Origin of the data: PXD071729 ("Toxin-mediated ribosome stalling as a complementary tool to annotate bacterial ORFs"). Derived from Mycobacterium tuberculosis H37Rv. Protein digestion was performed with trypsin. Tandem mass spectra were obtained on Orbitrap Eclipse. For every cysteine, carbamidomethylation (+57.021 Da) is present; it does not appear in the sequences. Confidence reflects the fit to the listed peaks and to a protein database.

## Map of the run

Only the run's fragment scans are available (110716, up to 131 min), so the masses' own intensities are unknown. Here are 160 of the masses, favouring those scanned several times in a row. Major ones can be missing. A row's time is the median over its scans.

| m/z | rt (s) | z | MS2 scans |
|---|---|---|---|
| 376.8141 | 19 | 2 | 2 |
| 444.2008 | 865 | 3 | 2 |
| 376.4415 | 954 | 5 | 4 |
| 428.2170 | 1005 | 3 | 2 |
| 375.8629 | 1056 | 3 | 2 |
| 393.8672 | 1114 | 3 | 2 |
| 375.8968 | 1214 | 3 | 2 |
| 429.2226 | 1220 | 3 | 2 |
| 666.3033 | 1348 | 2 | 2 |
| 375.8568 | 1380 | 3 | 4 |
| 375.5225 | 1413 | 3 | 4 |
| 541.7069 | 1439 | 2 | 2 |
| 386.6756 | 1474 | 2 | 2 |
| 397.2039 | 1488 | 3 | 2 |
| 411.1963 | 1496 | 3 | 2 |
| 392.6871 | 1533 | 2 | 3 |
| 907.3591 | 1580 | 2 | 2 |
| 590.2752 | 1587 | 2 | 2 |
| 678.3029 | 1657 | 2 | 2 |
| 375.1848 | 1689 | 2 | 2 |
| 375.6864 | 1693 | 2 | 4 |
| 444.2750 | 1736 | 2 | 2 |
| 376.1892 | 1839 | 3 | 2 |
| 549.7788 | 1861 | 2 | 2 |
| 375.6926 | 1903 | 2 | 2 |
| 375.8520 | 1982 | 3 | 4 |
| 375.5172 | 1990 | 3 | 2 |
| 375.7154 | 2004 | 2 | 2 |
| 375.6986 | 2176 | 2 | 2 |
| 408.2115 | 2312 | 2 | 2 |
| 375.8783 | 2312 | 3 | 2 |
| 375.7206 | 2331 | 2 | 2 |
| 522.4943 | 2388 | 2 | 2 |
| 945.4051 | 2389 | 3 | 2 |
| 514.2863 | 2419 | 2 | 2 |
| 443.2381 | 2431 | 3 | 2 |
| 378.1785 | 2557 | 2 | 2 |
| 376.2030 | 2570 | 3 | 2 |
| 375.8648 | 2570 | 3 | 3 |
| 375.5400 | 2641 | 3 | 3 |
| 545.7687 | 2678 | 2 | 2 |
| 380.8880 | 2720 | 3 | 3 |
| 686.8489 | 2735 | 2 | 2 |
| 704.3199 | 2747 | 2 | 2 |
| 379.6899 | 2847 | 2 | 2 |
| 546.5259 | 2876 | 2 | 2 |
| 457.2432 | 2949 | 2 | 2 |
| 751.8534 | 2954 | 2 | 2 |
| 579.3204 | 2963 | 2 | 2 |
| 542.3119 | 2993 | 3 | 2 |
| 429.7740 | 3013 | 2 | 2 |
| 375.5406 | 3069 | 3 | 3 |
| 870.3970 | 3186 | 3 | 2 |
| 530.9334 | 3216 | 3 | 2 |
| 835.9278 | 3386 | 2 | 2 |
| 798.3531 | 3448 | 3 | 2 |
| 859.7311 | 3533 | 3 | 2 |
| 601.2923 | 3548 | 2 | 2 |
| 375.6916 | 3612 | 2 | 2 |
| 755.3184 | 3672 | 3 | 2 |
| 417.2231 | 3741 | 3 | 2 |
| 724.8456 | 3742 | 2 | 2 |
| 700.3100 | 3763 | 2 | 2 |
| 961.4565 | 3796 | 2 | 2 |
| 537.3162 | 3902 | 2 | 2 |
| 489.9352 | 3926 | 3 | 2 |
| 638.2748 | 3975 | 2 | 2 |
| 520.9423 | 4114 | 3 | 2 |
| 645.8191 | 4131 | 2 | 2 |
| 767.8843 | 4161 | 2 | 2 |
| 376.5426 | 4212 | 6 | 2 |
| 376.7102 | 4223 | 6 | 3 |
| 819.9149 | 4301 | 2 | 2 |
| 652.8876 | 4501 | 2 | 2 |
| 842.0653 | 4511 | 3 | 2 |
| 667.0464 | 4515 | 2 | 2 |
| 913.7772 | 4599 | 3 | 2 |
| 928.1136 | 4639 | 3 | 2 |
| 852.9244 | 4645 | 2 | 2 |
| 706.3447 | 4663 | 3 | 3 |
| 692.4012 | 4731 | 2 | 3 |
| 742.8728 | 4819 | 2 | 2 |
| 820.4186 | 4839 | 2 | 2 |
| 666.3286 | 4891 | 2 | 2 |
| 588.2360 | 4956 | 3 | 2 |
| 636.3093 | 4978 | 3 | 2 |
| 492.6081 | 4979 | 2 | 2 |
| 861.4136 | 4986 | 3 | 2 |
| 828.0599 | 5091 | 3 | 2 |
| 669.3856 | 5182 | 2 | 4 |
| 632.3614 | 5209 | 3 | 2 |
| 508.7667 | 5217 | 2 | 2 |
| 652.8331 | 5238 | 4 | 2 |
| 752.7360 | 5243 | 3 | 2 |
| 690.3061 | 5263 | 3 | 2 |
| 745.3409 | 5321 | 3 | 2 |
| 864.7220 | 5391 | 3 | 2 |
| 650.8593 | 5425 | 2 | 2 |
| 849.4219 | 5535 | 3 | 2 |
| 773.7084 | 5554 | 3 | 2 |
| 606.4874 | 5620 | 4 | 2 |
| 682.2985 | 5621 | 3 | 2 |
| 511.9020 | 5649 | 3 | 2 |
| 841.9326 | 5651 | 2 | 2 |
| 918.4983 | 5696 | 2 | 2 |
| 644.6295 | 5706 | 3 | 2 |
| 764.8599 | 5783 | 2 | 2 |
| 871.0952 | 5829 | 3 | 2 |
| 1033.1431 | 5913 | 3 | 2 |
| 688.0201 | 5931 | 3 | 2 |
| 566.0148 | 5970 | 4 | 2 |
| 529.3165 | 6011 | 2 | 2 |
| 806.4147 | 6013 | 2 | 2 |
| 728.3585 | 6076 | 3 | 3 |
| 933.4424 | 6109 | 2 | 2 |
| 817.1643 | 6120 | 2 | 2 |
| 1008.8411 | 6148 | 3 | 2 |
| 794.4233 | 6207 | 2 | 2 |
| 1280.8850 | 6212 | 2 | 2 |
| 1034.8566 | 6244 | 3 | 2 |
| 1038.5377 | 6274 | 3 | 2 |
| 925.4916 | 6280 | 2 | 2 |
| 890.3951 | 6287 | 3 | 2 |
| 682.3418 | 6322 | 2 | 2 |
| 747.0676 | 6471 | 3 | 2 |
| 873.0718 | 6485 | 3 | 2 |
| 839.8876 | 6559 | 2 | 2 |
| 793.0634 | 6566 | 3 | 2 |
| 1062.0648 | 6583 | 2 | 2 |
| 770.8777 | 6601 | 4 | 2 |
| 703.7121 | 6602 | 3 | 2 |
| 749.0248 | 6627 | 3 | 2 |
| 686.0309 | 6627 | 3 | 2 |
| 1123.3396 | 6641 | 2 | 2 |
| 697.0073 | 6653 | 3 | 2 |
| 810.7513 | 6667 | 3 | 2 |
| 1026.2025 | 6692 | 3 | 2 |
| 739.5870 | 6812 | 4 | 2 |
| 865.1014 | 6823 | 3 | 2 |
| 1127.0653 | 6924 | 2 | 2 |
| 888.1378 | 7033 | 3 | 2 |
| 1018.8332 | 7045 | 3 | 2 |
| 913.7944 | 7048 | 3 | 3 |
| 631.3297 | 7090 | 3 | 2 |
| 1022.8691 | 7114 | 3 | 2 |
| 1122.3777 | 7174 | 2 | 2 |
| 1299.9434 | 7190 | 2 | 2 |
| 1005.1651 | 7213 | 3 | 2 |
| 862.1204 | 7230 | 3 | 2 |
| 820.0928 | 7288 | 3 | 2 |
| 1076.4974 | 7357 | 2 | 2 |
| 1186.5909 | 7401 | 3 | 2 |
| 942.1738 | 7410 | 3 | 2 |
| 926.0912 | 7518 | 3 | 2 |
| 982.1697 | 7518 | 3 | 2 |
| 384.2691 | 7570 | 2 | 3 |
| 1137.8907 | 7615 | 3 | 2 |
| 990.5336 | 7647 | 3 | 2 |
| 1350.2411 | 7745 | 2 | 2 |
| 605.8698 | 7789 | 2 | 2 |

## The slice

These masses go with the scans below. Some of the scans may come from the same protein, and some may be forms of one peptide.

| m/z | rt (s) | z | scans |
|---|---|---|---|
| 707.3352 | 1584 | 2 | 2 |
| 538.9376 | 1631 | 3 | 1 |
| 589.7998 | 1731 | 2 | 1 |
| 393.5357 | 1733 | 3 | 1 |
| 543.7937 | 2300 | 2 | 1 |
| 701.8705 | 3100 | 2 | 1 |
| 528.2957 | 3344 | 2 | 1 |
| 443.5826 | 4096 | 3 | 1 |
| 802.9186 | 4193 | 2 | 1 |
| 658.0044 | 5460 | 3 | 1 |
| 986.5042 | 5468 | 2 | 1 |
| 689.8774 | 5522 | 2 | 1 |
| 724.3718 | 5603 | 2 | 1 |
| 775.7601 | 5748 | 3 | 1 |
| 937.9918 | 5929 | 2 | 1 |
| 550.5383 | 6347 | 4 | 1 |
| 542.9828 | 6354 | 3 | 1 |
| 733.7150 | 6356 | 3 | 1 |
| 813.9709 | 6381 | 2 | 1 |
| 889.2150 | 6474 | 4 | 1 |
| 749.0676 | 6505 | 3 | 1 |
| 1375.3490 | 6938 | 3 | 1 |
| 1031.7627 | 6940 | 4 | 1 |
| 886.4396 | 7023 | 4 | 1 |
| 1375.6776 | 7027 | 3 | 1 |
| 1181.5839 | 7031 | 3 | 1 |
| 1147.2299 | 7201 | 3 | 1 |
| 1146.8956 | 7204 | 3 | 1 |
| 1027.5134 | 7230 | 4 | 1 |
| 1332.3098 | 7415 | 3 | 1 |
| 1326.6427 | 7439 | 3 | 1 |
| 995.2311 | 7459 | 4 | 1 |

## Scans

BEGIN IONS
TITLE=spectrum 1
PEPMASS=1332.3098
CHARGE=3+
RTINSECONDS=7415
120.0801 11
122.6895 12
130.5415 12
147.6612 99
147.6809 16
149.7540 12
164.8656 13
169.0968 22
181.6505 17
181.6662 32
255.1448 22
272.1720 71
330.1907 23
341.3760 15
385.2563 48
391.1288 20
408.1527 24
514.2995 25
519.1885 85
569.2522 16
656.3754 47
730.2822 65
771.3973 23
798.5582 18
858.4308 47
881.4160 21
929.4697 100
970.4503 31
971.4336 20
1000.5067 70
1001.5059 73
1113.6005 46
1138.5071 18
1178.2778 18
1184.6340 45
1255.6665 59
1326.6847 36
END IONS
Putative peptide: M[Oxidation]DQQPNPPDVDAFLDSTLVGDDPALAAALAASDAAELPR isolated at M+1
Match confidence: very likely, 90%
Other candidates: nothing close
From: Catechol O-methyltransferase (Rv0187, O07431)
Peak assignments:
929.4697	y9
519.1885	b4
1001.5059	y10 M+1
272.1720	y2
1000.5067	y10
730.2822	b6
1255.6665	y13
385.2563	y3
858.4308	y8
656.3754	y6
1113.6005	y11
1184.6340	y12
514.2995	y4
771.3973	y7
169.0968	int PA
255.1448	y2-17
391.1288	b3
120.0801	Imm-F

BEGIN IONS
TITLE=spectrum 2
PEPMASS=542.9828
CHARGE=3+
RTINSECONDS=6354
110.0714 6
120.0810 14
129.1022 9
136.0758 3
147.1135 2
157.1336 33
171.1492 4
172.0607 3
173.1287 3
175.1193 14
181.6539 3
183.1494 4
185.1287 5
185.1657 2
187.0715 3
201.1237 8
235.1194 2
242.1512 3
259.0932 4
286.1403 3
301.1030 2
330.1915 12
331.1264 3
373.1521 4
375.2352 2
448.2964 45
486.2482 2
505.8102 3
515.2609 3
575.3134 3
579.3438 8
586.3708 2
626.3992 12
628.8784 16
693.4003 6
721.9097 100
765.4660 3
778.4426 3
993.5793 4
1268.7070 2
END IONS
Putative peptide: AIGEVFDLRPGAIIR
Match confidence: near certain, 99%
Other candidates: nothing close
From: S-adenosylmethionine synthase (metK, P9WGV1)
Peak assignments:
721.9097	y13^2+
448.2964	y8^2+
157.1336	a2
628.8784	y11^2+
175.1193	y1
120.0810	Imm-F
626.3992	y6
579.3438	y10^2+
693.4003	y12^2+
185.1287	b2
993.5793	y9-17
286.1403	int GEV
187.0715	int GE
505.8102	y9^2+
242.1512	b3

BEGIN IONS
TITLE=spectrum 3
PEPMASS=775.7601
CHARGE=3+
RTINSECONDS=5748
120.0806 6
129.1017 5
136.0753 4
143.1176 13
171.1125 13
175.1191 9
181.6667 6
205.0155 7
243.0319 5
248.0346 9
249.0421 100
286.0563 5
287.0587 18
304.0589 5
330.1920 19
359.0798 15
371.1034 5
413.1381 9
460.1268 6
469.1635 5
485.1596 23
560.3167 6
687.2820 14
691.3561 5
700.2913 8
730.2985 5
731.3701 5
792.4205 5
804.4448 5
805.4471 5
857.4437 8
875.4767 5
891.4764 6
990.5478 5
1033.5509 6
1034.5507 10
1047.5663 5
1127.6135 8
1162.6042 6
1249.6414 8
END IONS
Putative peptide: VAVETLVTTGQVHVVGEVTTSAK
Match confidence: toss-up, 60%
Other candidates: nothing close
From: S-adenosylmethionine synthase (metK, P9WGV1), if the peptide is right
Peak assignments:
143.1176	a2
171.1125	b2
1127.6135	y11
891.4764	y9
129.1017	y1-18
792.4205	y8
990.5478	y10
Probable co-eluting peptide: GIMSGAGTALMGIGSAR (2+), giving y1 175.1191, y6 560.3167, y7 691.3561, y8 804.4448, y9 875.4767, y11 1033.5509

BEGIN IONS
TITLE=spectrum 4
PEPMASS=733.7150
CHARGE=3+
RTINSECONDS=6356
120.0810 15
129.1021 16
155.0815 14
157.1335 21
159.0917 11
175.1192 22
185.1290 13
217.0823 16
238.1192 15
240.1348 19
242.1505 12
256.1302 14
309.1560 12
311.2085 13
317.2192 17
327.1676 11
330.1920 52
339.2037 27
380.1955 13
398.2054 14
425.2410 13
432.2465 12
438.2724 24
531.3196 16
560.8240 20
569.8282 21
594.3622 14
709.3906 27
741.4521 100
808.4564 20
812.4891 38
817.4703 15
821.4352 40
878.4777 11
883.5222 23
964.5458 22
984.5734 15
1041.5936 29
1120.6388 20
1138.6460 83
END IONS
Putative peptide: TDVELPWEQLDKVDDLKR
Match confidence: toss-up, 60%
Other candidates: nothing close
From: S-adenosylmethionine synthase (metK, P9WGV1), if the peptide is right
Peak assignments:
821.4352	y13^2+
175.1192	y1
217.0823	b2
531.3196	y4
159.0917	Imm-W
Probable co-eluting peptide: ALGEPAAVVVGVPGTAAPLVDGLK (3+), giving b2 185.1290, b3 242.1505, y3 317.2192, y4 432.2465, b8 709.3906, y7 741.4521, b9 808.4564, y8 812.4891, y9 883.5222, b11 964.5458, y10 984.5734, y11 1041.5936, y12 1138.6460

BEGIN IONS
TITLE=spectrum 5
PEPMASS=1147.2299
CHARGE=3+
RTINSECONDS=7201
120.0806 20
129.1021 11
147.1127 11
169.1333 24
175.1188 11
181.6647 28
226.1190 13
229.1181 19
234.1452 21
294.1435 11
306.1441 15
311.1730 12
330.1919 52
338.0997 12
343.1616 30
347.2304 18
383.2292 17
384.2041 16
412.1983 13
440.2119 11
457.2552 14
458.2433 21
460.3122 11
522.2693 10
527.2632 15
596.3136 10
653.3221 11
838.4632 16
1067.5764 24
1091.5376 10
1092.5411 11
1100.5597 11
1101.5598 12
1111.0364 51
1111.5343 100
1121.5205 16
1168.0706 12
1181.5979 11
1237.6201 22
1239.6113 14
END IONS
Putative peptide: IDNPVGGFSFALPAGWVESDAAHFDYGSALLSK isolated at M+1
Match confidence: very likely, 90%
Other candidates: nothing close
From: Alanine and proline-rich secreted protein Apa (apa, P9WIR7)
Peak assignments:
1111.5343	y21^2+ M+1
1111.0364	y21^2+
343.1616	b3
1237.6201	y11
234.1452	y2
120.0806	Imm-F
229.1181	b2
347.2304	y3
838.4632	y8
306.1441	int SFA
226.1190	int PAG
412.1983	int PAGW
311.1730	int NPV
1101.5598	y10 M+1
1100.5597	y10
440.2119	b4
147.1127	y1
460.3122	y4
653.3221	b7
129.1021	y1-18
596.3136	b6

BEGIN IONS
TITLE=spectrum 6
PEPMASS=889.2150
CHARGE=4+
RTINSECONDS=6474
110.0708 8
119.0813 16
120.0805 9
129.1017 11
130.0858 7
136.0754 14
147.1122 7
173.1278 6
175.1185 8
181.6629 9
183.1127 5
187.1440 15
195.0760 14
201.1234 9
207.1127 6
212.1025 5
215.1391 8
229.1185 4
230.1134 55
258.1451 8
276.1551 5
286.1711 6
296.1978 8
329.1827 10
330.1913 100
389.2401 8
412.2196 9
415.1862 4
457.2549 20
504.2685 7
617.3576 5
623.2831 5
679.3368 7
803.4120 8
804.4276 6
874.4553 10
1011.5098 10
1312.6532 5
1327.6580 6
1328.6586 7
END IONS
Putative peptide: TQVTIAYEDNVPVRLDTVVISTQHAADIDLEK
Match confidence: very likely, 90%
Other candidates: nothing close
From: S-adenosylmethionine synthase (metK, P9WGV1)
Peak assignments:
230.1134	b2
136.0754	Imm-Y
129.1017	y1-18
329.1827	b3
1011.5098	y9
874.4553	y8
412.2196	b4-18
296.1978	int VPV
110.0708	Imm-H
389.2401	y3
258.1451	y2-18
803.4120	y7
147.1122	y1
1328.6586	y12 M+1
130.0858	y1-17
504.2685	y4
1327.6580	y12
617.3576	y5
276.1551	y2
212.1025	b2-18
415.1862	int ADID

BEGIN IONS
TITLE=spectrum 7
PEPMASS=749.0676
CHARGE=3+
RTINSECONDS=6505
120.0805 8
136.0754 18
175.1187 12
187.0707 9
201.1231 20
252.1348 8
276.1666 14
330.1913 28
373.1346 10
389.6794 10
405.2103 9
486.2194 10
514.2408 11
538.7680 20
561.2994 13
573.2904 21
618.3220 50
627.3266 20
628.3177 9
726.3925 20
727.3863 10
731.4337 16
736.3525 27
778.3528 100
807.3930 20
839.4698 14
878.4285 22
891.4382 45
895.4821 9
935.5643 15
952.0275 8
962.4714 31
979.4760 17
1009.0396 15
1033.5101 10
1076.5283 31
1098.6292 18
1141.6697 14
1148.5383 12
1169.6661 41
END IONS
Putative peptide: DLNLLRPIYAPTAAYGHFGR
Match confidence: near certain, 99%
Other candidates: nothing close
From: S-adenosylmethionine synthase (metK, P9WGV1)
Peak assignments:
1169.6661	b10
1076.5283	y10
736.3525	y6
878.4285	y8
573.2904	y5
807.3930	y7
201.1231	a2
538.7680	y10^2+
136.0754	Imm-Y
1098.6292	b9
979.4760	y9
935.5643	b8
1009.0396	y18^2+
1141.6697	a10
175.1187	y1
895.4821	y16^2+
120.0805	Imm-F
952.0275	y17^2+
Probable co-eluting peptide: AWQQIVLGEADAAICGGVETR (3+), giving y2 276.1666, y3 405.2103, b4 514.2408, y5 561.2994, y6 618.3220, b5 627.3266, b6 726.3925, y7 778.3528, y8 891.4382, y9 962.4714, y10 1033.5101, y11 1148.5383

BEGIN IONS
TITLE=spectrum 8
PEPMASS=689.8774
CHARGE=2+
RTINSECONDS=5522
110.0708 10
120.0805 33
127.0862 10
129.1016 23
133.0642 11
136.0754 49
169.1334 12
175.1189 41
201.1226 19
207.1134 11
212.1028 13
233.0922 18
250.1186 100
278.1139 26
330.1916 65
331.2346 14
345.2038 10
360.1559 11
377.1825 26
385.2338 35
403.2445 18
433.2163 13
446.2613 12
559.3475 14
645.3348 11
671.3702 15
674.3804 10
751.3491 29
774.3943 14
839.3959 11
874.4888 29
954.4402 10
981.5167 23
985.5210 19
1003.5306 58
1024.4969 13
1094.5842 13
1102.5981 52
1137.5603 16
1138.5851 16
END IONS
Putative peptide: KIIVDTYGGWAR
Match confidence: very likely, 90%
Other candidates: nothing close
From: S-adenosylmethionine synthase (metK, P9WGV1)
Peak assignments:
136.0754	Imm-Y
175.1189	y1
1137.5603	y10
1024.4969	y9

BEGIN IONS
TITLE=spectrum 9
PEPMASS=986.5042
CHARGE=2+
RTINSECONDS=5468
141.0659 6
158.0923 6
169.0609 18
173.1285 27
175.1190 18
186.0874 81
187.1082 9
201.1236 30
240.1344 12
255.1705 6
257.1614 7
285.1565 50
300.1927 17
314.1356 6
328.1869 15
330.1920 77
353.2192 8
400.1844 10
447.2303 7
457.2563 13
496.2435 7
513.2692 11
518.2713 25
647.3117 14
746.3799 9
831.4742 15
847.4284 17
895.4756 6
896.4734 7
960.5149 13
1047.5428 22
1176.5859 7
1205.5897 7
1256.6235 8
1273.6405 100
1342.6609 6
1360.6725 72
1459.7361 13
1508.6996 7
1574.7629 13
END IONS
Putative peptide: ANVIDVSPESLTVEATGNR
Match confidence: near certain, 99%
Other candidates: nothing close
From: Putative acetolactate synthase small subunit (ilvH, P9WKJ3)
Peak assignments:
1273.6405	y12
186.0874	b2
1360.6725	y13
285.1565	b3
201.1236	int SL
173.1285	int SL-28
518.2713	y5
1047.5428	y10
169.0609	b2-17
175.1190	y1
847.4284	y8
328.1869	int VID
647.3117	y6
960.5149	y9
1574.7629	y15
1459.7361	y14
513.2692	b5
187.1082	int VS
746.3799	y7
1256.6235	y12-17
447.2303	y4
257.1614	a3
496.2435	b5-17
1176.5859	y11
1342.6609	y13-18
158.0923	a2
314.1356	int SPE

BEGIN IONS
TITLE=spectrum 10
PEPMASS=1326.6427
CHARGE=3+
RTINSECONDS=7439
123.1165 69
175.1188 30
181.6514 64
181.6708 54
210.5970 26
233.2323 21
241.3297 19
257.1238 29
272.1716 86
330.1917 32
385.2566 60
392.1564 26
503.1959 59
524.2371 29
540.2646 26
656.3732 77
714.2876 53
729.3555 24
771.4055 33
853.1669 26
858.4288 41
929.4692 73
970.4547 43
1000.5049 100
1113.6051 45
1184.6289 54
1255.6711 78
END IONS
Putative peptide: MDQQPNPPDVDAFLDSTLVGDDPALAAALAASDAAELPR
Match confidence: very likely, 90%
Other candidates: nothing close
From: Catechol O-methyltransferase (Rv0187, O07431)
Peak assignments:
1000.5049	y10
272.1716	y2
1255.6711	y13
656.3732	y6
929.4692	y9
385.2566	y3
503.1959	b4
1184.6289	y12
714.2876	b6
858.4288	y8
771.4055	y7
175.1188	y1
257.1238	int QQ
524.2371	int PPDVD

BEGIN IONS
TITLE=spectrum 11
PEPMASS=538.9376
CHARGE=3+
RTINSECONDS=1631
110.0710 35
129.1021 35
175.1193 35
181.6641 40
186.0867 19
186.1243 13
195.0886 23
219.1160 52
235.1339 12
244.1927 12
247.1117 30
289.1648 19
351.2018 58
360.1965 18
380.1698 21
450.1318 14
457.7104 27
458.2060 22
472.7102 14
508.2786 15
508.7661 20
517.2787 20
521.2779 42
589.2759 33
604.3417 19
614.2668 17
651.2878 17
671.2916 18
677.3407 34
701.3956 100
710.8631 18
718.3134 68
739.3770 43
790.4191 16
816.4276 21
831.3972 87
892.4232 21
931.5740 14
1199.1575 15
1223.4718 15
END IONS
Putative peptide: HGGGAFSGKDPSKVDR
Match confidence: near certain, 99%
Other candidates: nothing close
From: S-adenosylmethionine synthase (metK, P9WGV1)
Peak assignments:
701.3956	y6
351.2018	y6^2+
739.3770	y15^2+
175.1193	y1
110.0710	Imm-H
457.7104	b10^2+
195.0886	b2
380.1698	b5
816.4276	y7
604.3417	y5
186.0867	int GGA
671.2916	b8
710.8631	y14^2+
614.2668	b7
Probable co-eluting peptide: M[Oxidation]VLEQGDGGR (2+), giving b2 247.1117, y3 289.1648, b3 360.1965, y7 718.3134, y8 831.3972

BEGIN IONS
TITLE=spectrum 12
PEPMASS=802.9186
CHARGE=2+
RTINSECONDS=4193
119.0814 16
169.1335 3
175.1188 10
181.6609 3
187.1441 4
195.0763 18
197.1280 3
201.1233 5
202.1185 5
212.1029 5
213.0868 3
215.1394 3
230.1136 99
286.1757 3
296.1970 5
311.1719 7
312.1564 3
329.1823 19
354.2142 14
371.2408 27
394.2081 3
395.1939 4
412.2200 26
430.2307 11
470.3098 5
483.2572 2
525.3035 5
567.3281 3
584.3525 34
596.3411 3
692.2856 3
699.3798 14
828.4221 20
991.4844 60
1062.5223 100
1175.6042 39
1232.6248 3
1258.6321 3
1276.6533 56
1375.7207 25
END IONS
Putative peptide: TQVTIAYEDNVPVR
Match confidence: near certain, 99%
Other candidates: nothing close
From: S-adenosylmethionine synthase (metK, P9WGV1)
Peak assignments:
1062.5223	y9
230.1136	b2
991.4844	y8
1276.6533	y11
1175.6042	y10
584.3525	y5
371.2408	y3
412.2200	b4-18
1375.7207	y12
828.4221	y7
329.1823	b3
699.3798	y6
354.2142	y3-17
430.2307	b4
175.1188	y1
311.1719	b3-18
296.1970	int VPV
201.1233	int VT
525.3035	b5-18
470.3098	y4
212.1029	b2-18
202.1185	a2
187.1441	int TI-28
215.1394	int TI
596.3411	b6-18
197.1280	int VP
312.1564	b3-17
567.3281	y5-17
169.1335	int VP-28
286.1757	int TIA
213.0868	b2-17

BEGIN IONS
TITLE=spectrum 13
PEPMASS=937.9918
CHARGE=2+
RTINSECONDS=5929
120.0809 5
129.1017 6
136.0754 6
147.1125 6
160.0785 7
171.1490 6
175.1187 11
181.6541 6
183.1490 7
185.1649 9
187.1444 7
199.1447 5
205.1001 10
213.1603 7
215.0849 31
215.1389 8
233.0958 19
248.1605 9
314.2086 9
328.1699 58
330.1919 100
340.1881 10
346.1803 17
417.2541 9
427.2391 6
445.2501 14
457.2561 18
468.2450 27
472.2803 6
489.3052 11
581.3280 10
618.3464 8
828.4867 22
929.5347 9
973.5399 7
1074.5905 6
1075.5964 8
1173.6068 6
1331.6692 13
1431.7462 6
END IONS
Putative peptide: MTIVVSAEDTPLEQITK
Match confidence: near certain, 99%
Other candidates: nothing close
From: Putative acetolactate synthase small subunit (ilvH, P9WKJ3)
Peak assignments:
328.1699	b3-18
215.0849	b2-18
468.2450	int PLEQ
828.4867	y7
233.0958	b2
346.1803	b3
445.2501	b4
1331.6692	y12
489.3052	y4
340.1881	int PLE
205.1001	a2
581.3280	int PLEQI
185.1649	int IV-28
314.2086	int TIV
929.5347	y8
417.2541	a4
248.1605	y2
618.3464	y5
215.1389	int TI
213.1603	int IV
187.1444	int TI-28
171.1490	int VV-28
147.1125	y1
129.1017	y1-18
1173.6068	y10
427.2391	b4-18
472.2803	y4-17
199.1447	int VV

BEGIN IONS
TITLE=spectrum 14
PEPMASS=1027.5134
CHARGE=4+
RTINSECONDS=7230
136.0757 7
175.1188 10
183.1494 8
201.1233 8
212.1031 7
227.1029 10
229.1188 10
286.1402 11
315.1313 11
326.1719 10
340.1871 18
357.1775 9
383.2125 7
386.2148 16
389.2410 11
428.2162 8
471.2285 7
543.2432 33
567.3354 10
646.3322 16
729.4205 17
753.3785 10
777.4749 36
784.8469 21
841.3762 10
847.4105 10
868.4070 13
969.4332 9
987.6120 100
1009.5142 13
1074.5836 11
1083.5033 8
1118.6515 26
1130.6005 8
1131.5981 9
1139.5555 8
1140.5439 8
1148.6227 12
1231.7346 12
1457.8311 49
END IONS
Putative peptide: VEGAADPLDSQGAGDQGLMFGYAINATPELMPLPIALAHR
Match confidence: very likely, 90%
Other candidates: nothing close
From: S-adenosylmethionine synthase (metK, P9WGV1)
Peak assignments:
987.6120	y9
1457.8311	y13
777.4749	y7
543.2432	b6
1118.6515	y10
340.1871	int PEL
729.4205	y13^2+
868.4070	b9
1231.7346	y11
286.1402	b3
315.1313	int GAAD
389.2410	y7^2+
1074.5836	y20^2+
229.1188	b2
326.1719	int DPL
567.3354	y5
227.1029	int PE
753.3785	b8
175.1188	y1
357.1775	b4
201.1233	a2
1083.5033	b11
428.2162	b5
136.0757	Imm-Y
471.2285	int PELM
383.2125	y3

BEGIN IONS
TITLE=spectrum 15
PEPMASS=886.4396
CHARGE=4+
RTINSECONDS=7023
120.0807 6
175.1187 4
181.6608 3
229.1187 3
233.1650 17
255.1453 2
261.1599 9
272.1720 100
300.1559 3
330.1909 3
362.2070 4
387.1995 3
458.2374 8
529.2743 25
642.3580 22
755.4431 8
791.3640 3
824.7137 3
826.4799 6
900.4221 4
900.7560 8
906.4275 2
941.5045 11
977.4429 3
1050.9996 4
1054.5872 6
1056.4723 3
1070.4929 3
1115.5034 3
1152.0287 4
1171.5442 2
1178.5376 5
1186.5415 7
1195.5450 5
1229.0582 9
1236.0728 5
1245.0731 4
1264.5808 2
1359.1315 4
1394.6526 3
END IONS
Putative peptide: LFTSESVTEGHPDKICDAISDSVLDALLAADPR
Match confidence: very likely, 90%
Other candidates: nothing close
From: S-adenosylmethionine synthase (metK, P9WGV1)
Peak assignments:
272.1720	y2
529.2743	y5
642.3580	y6
233.1650	a2
941.5045	y9
261.1599	b2
755.4431	y7
458.2374	y4
1186.5415	b22-18^2+
826.4799	y8
120.0807	Imm-F
1054.5872	y10
1195.5450	b22^2+
1236.0728	b23-18^2+
1245.0731	b23^2+
175.1187	y1
1050.9996	b19^2+
1152.0287	b21^2+
362.2070	b3
1359.1315	b25^2+
387.1995	y3
1394.6526	b26^2+
300.1559	int DAI
229.1187	int LD
255.1453	y2-17
906.4275	b25^3+

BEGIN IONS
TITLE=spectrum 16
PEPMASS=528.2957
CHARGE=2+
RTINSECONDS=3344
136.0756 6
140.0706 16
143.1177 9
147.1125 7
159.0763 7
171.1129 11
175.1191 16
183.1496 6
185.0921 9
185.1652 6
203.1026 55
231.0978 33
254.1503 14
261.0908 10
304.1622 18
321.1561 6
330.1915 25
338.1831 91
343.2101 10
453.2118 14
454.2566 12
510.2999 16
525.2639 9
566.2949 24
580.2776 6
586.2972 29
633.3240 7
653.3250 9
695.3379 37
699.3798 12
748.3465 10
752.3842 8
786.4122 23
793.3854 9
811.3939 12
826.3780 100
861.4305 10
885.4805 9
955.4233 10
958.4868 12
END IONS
Putative peptide: VAVSLGADAPR
Match confidence: near certain, 99%
Other candidates: nothing close
From: Uncharacterized protein Rv2313c (Rv2313c, P9WLB7)
Peak assignments:
586.2972	y6
786.4122	y8
175.1191	y1
699.3798	y7
171.1129	b2
343.2101	y3
143.1177	a2
885.4805	y9
Probable co-eluting peptide: TEMELDYR (2+), giving b2 231.0978, y2 338.1831, y3 453.2118, y4 566.2949, y5 695.3379, y6 826.3780, y7 955.4233

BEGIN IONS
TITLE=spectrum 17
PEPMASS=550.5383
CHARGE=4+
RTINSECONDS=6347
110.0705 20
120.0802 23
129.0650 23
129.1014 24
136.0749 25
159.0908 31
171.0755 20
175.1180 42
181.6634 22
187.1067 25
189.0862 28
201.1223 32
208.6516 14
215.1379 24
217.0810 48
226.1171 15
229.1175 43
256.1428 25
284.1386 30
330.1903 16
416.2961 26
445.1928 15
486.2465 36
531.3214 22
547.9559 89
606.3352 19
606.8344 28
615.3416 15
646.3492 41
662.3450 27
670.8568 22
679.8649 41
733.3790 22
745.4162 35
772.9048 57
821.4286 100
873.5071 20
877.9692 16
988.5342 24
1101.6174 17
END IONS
Putative peptide: TDVELPWEQLDKVDDLKR
Match confidence: near certain, 99%
Other candidates: nothing close
From: S-adenosylmethionine synthase (metK, P9WGV1)
Peak assignments:
821.4286	y13^2+
547.9559	y13^3+
772.9048	y12^2+
217.0810	b2
229.1175	int VE
175.1180	y1
646.3492	y5
679.8649	y11^2+
745.4162	y6
201.1223	int VE-28
159.0908	Imm-W
284.1386	int PW
606.8344	y10-17^2+
189.0862	a2
416.2961	y3
256.1428	int PW-28
988.5342	y8
670.8568	y11-18^2+
531.3214	y4
873.5071	y7
606.3352	y10-18^2+
1101.6174	y9
877.9692	y14^2+
445.1928	b4
615.3416	y10^2+
208.6516	y3^2+

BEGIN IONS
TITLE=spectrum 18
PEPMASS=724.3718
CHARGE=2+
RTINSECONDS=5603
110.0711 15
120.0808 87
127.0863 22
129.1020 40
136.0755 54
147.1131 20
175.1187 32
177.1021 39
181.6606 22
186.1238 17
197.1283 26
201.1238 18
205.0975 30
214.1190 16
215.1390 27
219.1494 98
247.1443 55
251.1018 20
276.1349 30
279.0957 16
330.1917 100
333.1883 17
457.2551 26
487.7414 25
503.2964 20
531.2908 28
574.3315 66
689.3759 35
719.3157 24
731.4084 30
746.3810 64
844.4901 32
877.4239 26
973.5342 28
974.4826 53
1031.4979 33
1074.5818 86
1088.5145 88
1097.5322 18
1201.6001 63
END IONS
Putative peptide: FVLGGPMGDAGLTGR
Match confidence: near certain, 99%
Other candidates: nothing close
From: S-adenosylmethionine synthase (metK, P9WGV1)
Peak assignments:
219.1494	a2
1088.5145	y12
120.0808	Imm-F
574.3315	y6
746.3810	y8
1201.6001	y13
247.1443	b2
974.4826	y10
1031.4979	y11
175.1187	y1
215.1390	int LT
877.4239	y9
197.1283	int LT-18
487.7414	y10^2+
503.2964	y5
333.1883	y3
Probable co-eluting peptide: GFAVTELTVGEAVR (2+), giving b2 205.0975, b3 276.1349, y5 531.2908, y7 731.4084, y8 844.4901, y9 973.5342, y10 1074.5818

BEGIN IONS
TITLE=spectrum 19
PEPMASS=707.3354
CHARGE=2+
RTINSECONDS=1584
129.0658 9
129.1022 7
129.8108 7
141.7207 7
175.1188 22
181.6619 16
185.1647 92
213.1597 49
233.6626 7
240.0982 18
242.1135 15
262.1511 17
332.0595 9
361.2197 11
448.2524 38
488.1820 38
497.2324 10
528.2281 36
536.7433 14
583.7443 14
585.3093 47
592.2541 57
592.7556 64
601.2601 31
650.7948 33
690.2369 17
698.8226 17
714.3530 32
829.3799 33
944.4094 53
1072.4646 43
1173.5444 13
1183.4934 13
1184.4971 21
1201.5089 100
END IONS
Putative peptide: IVEQDDEHSVSR
Match confidence: near certain, 99%
Other candidates: nothing close
From: Putative acetolactate synthase small subunit (ilvH, P9WKJ3)
Peak assignments:
1201.5089	y10
185.1647	a2
592.7556	y10-18^2+ M+1
592.2541	y10-18^2+
944.4094	y8
213.1597	b2
585.3093	y5
1072.4646	y9
448.2524	y4
528.2281	y9-17^2+
650.7948	y11^2+
829.3799	y7
714.3530	y6
601.2601	y10^2+
175.1188	y1
262.1511	y2
698.8226	precursor-17^2+
1183.4934	y10-18
361.2197	y3

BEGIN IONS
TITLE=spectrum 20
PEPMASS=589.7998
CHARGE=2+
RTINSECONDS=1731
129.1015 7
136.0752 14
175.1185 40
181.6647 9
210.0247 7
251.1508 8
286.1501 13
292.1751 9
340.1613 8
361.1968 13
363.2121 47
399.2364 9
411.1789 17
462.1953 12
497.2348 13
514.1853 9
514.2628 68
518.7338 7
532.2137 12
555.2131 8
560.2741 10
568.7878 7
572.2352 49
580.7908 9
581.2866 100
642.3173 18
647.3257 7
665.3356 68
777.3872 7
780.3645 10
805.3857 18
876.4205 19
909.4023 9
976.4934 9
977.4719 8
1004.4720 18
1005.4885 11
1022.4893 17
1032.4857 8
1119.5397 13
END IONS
Putative peptide: RLEDQYAQR
Match confidence: near certain, 99%
Other candidates: nothing close
From: Phage shock protein A (IM30) (Rv1638A, L7N673)
Peak assignments:
581.2866	precursor-17^2+
514.2628	b4
665.3356	y5
175.1185	y1
876.4205	b7
642.3173	b5
1004.4720	b8
805.3857	b6
1022.4893	y8
136.0752	Imm-Y
497.2348	b4-17
286.1501	y2-17
780.3645	y6
909.4023	y7
580.7908	precursor-18^2+
399.2364	b3
777.3872	a6

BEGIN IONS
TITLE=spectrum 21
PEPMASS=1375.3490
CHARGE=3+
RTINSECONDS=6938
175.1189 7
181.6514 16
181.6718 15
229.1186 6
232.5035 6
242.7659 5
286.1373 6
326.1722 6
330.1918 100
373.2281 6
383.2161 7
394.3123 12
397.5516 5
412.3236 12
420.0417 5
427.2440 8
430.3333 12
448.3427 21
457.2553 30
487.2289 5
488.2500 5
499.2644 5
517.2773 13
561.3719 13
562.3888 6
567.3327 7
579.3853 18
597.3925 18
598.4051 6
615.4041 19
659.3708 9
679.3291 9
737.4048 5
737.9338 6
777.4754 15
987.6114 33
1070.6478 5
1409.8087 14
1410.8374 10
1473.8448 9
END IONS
Putative peptide: VEGAADPLDSQGAGDQGLMFGYAINATPELM[Oxidation]PLPIALAHR isolated at M+1
Match confidence: toss-up, 55%
Other candidates: nothing close
From: S-adenosylmethionine synthase (metK, P9WGV1), if the peptide is right
Peak assignments:
987.6114	y9
777.4754	y7
175.1189	y1
383.2161	y3
567.3327	y5
286.1373	b3
229.1186	b2
1070.6478	y10-64

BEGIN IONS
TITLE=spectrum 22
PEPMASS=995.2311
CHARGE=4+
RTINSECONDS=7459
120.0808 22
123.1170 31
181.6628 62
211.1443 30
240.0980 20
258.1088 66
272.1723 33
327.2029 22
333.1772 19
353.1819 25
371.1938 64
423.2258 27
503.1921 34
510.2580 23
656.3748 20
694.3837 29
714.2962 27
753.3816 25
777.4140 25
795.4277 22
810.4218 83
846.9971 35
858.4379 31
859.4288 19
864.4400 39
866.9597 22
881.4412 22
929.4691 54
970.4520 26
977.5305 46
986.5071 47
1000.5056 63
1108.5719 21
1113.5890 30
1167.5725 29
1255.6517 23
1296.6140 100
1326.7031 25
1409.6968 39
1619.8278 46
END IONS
The same neutral mass as scan 10, at another charge and at about the same time. The peaks in common include scan 10's b4, b6, y2, y6, y8, y9 and y10.
Putative peptide: MDQQPNPPDVDAFLDSTLVGDDPALAAALAASDAAELPR
Match confidence: very likely, 90%
Other candidates: nothing close
From: Catechol O-methyltransferase (Rv0187, O07431)
Peak assignments:
258.1088	int DAA
1000.5056	y10
929.4691	y9
503.1921	b4
272.1723	y2
858.4379	y8
1113.5890	y11
714.2962	b6
753.3816	y7-18
1326.7031	y14
327.2029	int ALAA
120.0808	Imm-F
656.3748	y6

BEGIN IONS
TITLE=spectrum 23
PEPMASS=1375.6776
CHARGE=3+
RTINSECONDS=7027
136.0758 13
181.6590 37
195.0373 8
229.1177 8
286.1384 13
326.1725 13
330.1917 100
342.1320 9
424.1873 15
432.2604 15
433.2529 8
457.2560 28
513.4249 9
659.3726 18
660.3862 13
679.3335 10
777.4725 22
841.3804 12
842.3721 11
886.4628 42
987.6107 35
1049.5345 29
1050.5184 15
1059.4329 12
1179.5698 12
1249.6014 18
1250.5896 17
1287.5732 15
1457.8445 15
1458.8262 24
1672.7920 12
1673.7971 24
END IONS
Putative peptide: VEGAADPLDSQGAGDQGLM[Oxidation]FGYAIN[Deamidated]ATPELMPLPIALAHR isolated at M+1
Match confidence: long shot, 35%
Other candidates: VEGAADPLDSQGAGDQ[Deamidated]GLM[Oxidation]FGYAINATPELMPLPIALAHR isolated at M+1 (long shot, 10%); VEGAADPLDSQ[Deamidated]GAGDQGLM[Oxidation]FGYAINATPELMPLPIALAHR isolated at M+1 (long shot, 10%); VEGAADPLDSQGAGDQGLM[Oxidation]FGYAINATPELMPLPIALAHR isolated at M+2 (long shot, 5%)
The extra dalton could be deamidation or an isotope peak.
From: S-adenosylmethionine synthase (metK, P9WGV1), if the peptide is right
Peak assignments for the first candidate:
987.6107	y9
777.4725	y7
1457.8445	y13
286.1384	b3
136.0758	Imm-Y
229.1177	b2

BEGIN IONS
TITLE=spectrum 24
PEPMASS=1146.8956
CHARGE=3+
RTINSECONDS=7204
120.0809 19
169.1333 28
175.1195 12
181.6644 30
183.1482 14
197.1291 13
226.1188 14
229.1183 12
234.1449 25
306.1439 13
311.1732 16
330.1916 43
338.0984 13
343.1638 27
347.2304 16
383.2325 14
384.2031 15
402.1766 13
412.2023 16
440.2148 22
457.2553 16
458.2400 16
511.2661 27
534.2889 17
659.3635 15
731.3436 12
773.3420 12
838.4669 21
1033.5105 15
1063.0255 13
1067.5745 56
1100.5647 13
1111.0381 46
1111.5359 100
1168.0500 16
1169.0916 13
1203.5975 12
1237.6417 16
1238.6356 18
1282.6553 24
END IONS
Putative peptide: IDNPVGGFSFALPAGWVESDAAHFDYGSALLSK
Match confidence: very likely, 90%
Other candidates: nothing close
From: Alanine and proline-rich secreted protein Apa (apa, P9WIR7)
Peak assignments:
1111.5359	y21^2+ M+1
1111.0381	y21^2+
343.1638	b3
511.2661	int PAGWV
234.1449	y2
440.2148	b4
838.4669	y8
120.0809	Imm-F
1238.6356	y11 M+1
347.2304	y3
458.2400	int PVGGF
311.1732	int NPV
1237.6417	y11
226.1188	int PAG
306.1439	int SFA
1100.5647	y10
229.1183	b2

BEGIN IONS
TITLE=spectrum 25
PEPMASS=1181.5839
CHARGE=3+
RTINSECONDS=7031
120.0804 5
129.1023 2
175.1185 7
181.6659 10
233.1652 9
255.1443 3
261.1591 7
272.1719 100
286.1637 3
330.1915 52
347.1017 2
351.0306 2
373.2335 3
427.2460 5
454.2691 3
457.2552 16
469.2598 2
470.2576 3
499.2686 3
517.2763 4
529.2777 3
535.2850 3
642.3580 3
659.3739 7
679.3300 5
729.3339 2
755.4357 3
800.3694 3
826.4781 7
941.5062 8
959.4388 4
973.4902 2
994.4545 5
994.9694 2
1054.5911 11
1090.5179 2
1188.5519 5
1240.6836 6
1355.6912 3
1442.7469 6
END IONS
The same neutral mass as scan 15, at another charge and at about the same time. Shared peaks include scan 15's y1, y2, y5, y6, y7, y8, y9 and y10.
Putative peptide: LFTSESVTEGHPDKICDAISDSVLDALLAADPR
Match confidence: very likely, 90%
Other candidates: nothing close
From: S-adenosylmethionine synthase (metK, P9WGV1)
Peak assignments:
272.1719	y2
1054.5911	y10
233.1652	a2
941.5062	y9
175.1185	y1
261.1591	b2
826.4781	y8
1442.7469	y14
1240.6836	y12
1188.5519	b11
120.0804	Imm-F
529.2777	y5
755.4357	y7
255.1443	y2-17
642.3580	y6
454.2691	int PDKI
347.1017	int CDA

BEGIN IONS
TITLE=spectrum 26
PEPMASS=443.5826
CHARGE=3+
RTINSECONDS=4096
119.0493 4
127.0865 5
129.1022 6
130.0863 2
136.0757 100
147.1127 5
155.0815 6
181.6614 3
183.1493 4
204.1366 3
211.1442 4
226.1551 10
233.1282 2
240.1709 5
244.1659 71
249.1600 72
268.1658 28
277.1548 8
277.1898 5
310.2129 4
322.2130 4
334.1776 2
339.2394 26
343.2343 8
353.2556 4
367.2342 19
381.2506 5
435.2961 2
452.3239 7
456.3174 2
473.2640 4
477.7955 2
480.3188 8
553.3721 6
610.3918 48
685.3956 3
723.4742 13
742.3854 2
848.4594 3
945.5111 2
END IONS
Putative peptide: NGVLPYLRPDGK
Match confidence: very likely, 90%
Other candidates: nothing close
From: S-adenosylmethionine synthase (metK, P9WGV1)
Peak assignments:
136.0757	Imm-Y
367.2342	int GVLP
129.1022	y1-18
147.1127	y1
473.2640	y8^2+
310.2129	int VLP
204.1366	y2
848.4594	y7
685.3956	y6
130.0863	y1-17
945.5111	y8
742.3854	int PYLRPD
Probable co-eluting peptide: YLGPLVPK (2+), giving y2 244.1659, b2 277.1548, b3 334.1776, y3 343.2343, y4 456.3174, y5 553.3721, y6 610.3918, y7 723.4742

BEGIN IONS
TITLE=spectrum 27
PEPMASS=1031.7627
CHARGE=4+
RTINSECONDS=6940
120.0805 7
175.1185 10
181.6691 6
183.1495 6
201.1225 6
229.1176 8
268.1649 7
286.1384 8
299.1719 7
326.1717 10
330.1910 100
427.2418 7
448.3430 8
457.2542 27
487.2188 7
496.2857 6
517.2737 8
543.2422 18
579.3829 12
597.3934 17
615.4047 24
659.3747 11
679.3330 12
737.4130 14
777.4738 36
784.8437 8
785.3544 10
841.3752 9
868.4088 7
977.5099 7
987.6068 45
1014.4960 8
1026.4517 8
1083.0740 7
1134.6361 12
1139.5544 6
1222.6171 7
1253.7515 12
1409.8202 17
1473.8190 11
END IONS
Putative peptide: VEGAADPLDSQGAGDQGLMFGYAINATPELM[Oxidation]PLPIALAHR isolated at M+1
Match confidence: toss-up, 50%
Other candidates: VEGAADPLDSQGAGDQGLMFGYAIN[Deamidated]ATPELM[Oxidation]PLPIALAHR (long shot, 10%)
The extra dalton could be deamidation or an isotope peak.
From: S-adenosylmethionine synthase (metK, P9WGV1), if the peptide is right
Peak assignments for the first candidate:
987.6068	y9
777.4738	y7
543.2422	b6
1409.8202	y13-64
737.4130	y13^2+
1134.6361	y10
1473.8190	y13
326.1717	int DPL
175.1185	y1
229.1176	b2
286.1384	b3
487.2188	int PELM[Oxidation]
868.4088	b9
120.0805	Imm-F
299.1719	int QGL
201.1225	a2

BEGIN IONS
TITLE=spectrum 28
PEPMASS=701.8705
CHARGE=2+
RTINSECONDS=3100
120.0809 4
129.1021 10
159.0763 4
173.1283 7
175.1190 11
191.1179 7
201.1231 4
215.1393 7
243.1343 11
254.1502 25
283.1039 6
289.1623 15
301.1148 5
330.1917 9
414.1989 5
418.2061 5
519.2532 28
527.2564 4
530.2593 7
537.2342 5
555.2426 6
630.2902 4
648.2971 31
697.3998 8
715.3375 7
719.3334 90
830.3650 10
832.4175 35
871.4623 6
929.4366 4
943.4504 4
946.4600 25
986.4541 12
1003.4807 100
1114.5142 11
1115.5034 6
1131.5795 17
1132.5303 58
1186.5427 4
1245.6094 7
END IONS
Putative peptide: [Acetyl]-TKPYSSPPTNLR
Match confidence: very likely, 90%
Other candidates: nothing close
From: Nucleotidyl transferase AbiEii/AbiGii toxin family protein (Rv1045, P96356)
Peak assignments:
254.1502	b2-18
1131.5795	y10
175.1190	y1
697.3998	y6
871.4623	y8
Probable co-eluting peptide: ASLEGNLAETENR (2+), giving b2 159.0763, y2 289.1623, y3 418.2061, y4 519.2532, y5 648.2971, y6 719.3334, y7 832.4175, y8 946.4600, y9 1003.4807, y10 1132.5303, y11 1245.6094

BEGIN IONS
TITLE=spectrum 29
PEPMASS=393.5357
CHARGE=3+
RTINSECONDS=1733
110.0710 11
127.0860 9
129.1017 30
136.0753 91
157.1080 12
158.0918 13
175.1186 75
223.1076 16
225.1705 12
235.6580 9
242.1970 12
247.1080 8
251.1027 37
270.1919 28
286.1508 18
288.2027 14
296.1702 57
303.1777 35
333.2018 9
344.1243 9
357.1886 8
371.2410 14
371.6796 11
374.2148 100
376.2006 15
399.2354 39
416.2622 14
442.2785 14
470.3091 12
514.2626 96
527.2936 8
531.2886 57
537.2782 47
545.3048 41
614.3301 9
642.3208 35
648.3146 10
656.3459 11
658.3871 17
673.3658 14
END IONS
Same neutral mass as scan 20, in a different charge state and at about the same time. The peaks in common include that scan's b3, b4, b5 and y1.
Putative peptide: RLEDQYAQR
Match confidence: near certain, 99%
Other candidates: nothing close
From: Phage shock protein A (IM30) (Rv1638A, L7N673)
Peak assignments:
374.2148	y3
514.2626	b4
136.0753	Imm-Y
175.1186	y1
537.2782	y4
399.2354	b3
303.1777	y2
642.3208	b5
270.1919	b2
286.1508	y2-17
371.2410	a3
158.0918	y1-17
157.1080	y1-18
242.1970	a2
648.3146	y5-17
127.0860	b2-17^2+
614.3301	a5
357.1886	y3-17

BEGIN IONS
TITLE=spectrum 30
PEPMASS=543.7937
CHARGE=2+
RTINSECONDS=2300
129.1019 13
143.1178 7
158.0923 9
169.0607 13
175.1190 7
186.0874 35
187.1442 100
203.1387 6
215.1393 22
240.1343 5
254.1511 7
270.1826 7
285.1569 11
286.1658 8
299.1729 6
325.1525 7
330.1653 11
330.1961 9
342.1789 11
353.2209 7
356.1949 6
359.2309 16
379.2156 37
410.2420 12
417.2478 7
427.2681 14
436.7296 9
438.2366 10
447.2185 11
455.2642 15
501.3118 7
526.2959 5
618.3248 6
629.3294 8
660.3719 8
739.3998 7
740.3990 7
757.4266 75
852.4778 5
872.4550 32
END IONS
Putative peptide: TLDPDIREK
Match confidence: very likely, 90%
Other candidates: nothing close
From: S-adenosylmethionine synthase (metK, P9WGV1)
Peak assignments:
187.1442	a2
757.4266	y6
379.2156	y6^2+
872.4550	y7
215.1393	b2
129.1019	y1-18
330.1653	b3
436.7296	y7^2+
660.3719	y5
740.3990	y6-17
739.3998	y6-18

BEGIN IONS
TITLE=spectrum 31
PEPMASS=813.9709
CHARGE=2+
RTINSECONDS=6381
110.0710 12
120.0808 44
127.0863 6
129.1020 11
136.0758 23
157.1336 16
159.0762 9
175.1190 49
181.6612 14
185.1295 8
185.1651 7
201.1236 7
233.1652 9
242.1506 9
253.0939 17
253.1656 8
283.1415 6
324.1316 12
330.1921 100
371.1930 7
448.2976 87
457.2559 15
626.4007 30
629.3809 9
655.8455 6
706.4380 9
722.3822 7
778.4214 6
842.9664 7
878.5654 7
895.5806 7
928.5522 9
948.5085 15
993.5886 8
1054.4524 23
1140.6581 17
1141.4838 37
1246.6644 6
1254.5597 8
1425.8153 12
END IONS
The same neutral mass as scan 2, at another charge and at about the same time. Shared peaks include scan 2's b2, b3, y1, y6 and y8^2+.
Putative peptide: AIGEVFDLRPGAIIR
Match confidence: very likely, 90%
Other candidates: nothing close
From: S-adenosylmethionine synthase (metK, P9WGV1)
Peak assignments:
448.2976	y8^2+
175.1190	y1
120.0808	Imm-F
626.4007	y6
1140.6581	y10-17
157.1336	a2
242.1506	b3
185.1295	b2
993.5886	y9-17
878.5654	y8-17
895.5806	y8
371.1930	b4

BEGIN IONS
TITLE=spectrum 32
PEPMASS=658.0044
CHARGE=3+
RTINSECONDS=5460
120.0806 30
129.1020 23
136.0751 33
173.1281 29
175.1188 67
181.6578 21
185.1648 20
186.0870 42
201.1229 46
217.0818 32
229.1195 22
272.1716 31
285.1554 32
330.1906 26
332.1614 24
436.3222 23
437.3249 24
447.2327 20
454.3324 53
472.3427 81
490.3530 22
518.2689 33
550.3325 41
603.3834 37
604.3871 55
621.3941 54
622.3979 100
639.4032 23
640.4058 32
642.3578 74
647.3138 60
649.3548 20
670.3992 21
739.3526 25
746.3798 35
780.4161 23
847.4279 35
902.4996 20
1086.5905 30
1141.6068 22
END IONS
The same neutral mass as scan 9, in a different charge state and at about the same time. Recurring here: scan 9's b2, b3, y1, y4, y5, y6, y7 and y8.
Putative peptide: ANVIDVSPESLTVEATGNR
Match confidence: very likely, 90%
Other candidates: nothing close
From: Putative acetolactate synthase small subunit (ilvH, P9WKJ3)
Peak assignments:
175.1188	y1
647.3138	y6
186.0870	b2
847.4279	y8
746.3798	y7
518.2689	y5
285.1554	b3
447.2327	y4

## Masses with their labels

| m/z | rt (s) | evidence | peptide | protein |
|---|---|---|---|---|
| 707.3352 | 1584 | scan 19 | IVEQDDEHSVSR | ilvH |
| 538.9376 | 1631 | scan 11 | HGGGAFSGKDPSKVDR | metK |
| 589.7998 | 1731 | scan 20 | RLEDQYAQR | Phage shock protein A (IM30) (L7N673) |
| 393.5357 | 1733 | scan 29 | RLEDQYAQR | Phage shock protein A (IM30) (L7N673) |
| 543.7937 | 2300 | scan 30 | TLDPDIREK | metK |
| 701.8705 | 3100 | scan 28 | [Acetyl]-TKPYSSPPTNLR | Nucleotidyl transferase AbiEii/AbiGii toxin family protein (P96356) |
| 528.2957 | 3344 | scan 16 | VAVSLGADAPR | Rv2313c |
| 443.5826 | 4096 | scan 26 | NGVLPYLRPDGK | metK |
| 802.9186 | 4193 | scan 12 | TQVTIAYEDNVPVR | metK |
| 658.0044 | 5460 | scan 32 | ANVIDVSPESLTVEATGNR | ilvH |
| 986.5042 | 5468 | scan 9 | ANVIDVSPESLTVEATGNR | ilvH |
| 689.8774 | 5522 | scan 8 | KIIVDTYGGWAR | metK |
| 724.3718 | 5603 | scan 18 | FVLGGPMGDAGLTGR | metK |
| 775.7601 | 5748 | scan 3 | VAVETLVTTGQVHVVGEVTTSAK (uncertain) | metK, if the peptide is right |
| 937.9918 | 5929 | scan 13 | MTIVVSAEDTPLEQITK | ilvH |
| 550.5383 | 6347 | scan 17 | TDVELPWEQLDKVDDLKR | metK |
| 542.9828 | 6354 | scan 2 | AIGEVFDLRPGAIIR | metK |
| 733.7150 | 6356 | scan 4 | TDVELPWEQLDKVDDLKR (uncertain) | metK, if the peptide is right |
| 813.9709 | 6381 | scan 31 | AIGEVFDLRPGAIIR | metK |
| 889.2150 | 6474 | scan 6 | TQVTIAYEDNVPVRLDTVVISTQHAADIDLEK | metK |
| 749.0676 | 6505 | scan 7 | DLNLLRPIYAPTAAYGHFGR | metK |
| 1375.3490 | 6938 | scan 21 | VEGAADPLDSQGAGDQGLMFGYAINATPELM[Oxidation]PLPIALAHR isolated at M+1 (uncertain) | metK, if the peptide is right |
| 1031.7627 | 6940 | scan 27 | VEGAADPLDSQGAGDQGLMFGYAINATPELM[Oxidation]PLPIALAHR isolated at M+1 (uncertain) | metK, if the peptide is right |
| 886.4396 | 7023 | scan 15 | LFTSESVTEGHPDKICDAISDSVLDALLAADPR | metK |
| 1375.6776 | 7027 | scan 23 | VEGAADPLDSQGAGDQGLM[Oxidation]FGYAIN[Deamidated]ATPELMPLPIALAHR isolated at M+1 (only a guess) | metK, if the peptide is right |
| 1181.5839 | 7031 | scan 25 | LFTSESVTEGHPDKICDAISDSVLDALLAADPR | metK |
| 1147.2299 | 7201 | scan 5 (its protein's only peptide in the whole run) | IDNPVGGFSFALPAGWVESDAAHFDYGSALLSK isolated at M+1 | apa (rests on one peptide) |
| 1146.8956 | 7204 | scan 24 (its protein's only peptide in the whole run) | IDNPVGGFSFALPAGWVESDAAHFDYGSALLSK | apa (rests on one peptide) |
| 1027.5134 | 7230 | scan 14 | VEGAADPLDSQGAGDQGLMFGYAINATPELMPLPIALAHR | metK |
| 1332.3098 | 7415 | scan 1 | M[Oxidation]DQQPNPPDVDAFLDSTLVGDDPALAAALAASDAAELPR isolated at M+1 | Rv0187 |
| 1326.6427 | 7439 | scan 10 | MDQQPNPPDVDAFLDSTLVGDDPALAAALAASDAAELPR | Rv0187 |
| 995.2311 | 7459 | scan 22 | MDQQPNPPDVDAFLDSTLVGDDPALAAALAASDAAELPR | Rv0187 |

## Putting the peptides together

- Scans 2, 6, 7, 8, 11, 12, 14, 15, 17, 18, 25, 26, 30 and 31: 12 peptides of S-adenosylmethionine synthase (metK, P9WGV1). These scans cover residues 7-39, 120-159, 170-222, 251-293 and 349-401 of its 403 residues. Scans 3, 4, 21, 23 and 27 may belong here too.
- Scans 9, 13, 19 and 32: 3 peptides of Putative acetolactate synthase small subunit (ilvH, P9WKJ3). These scans cover residues 49-65, 76-87 and 113-131 of its 168 residues.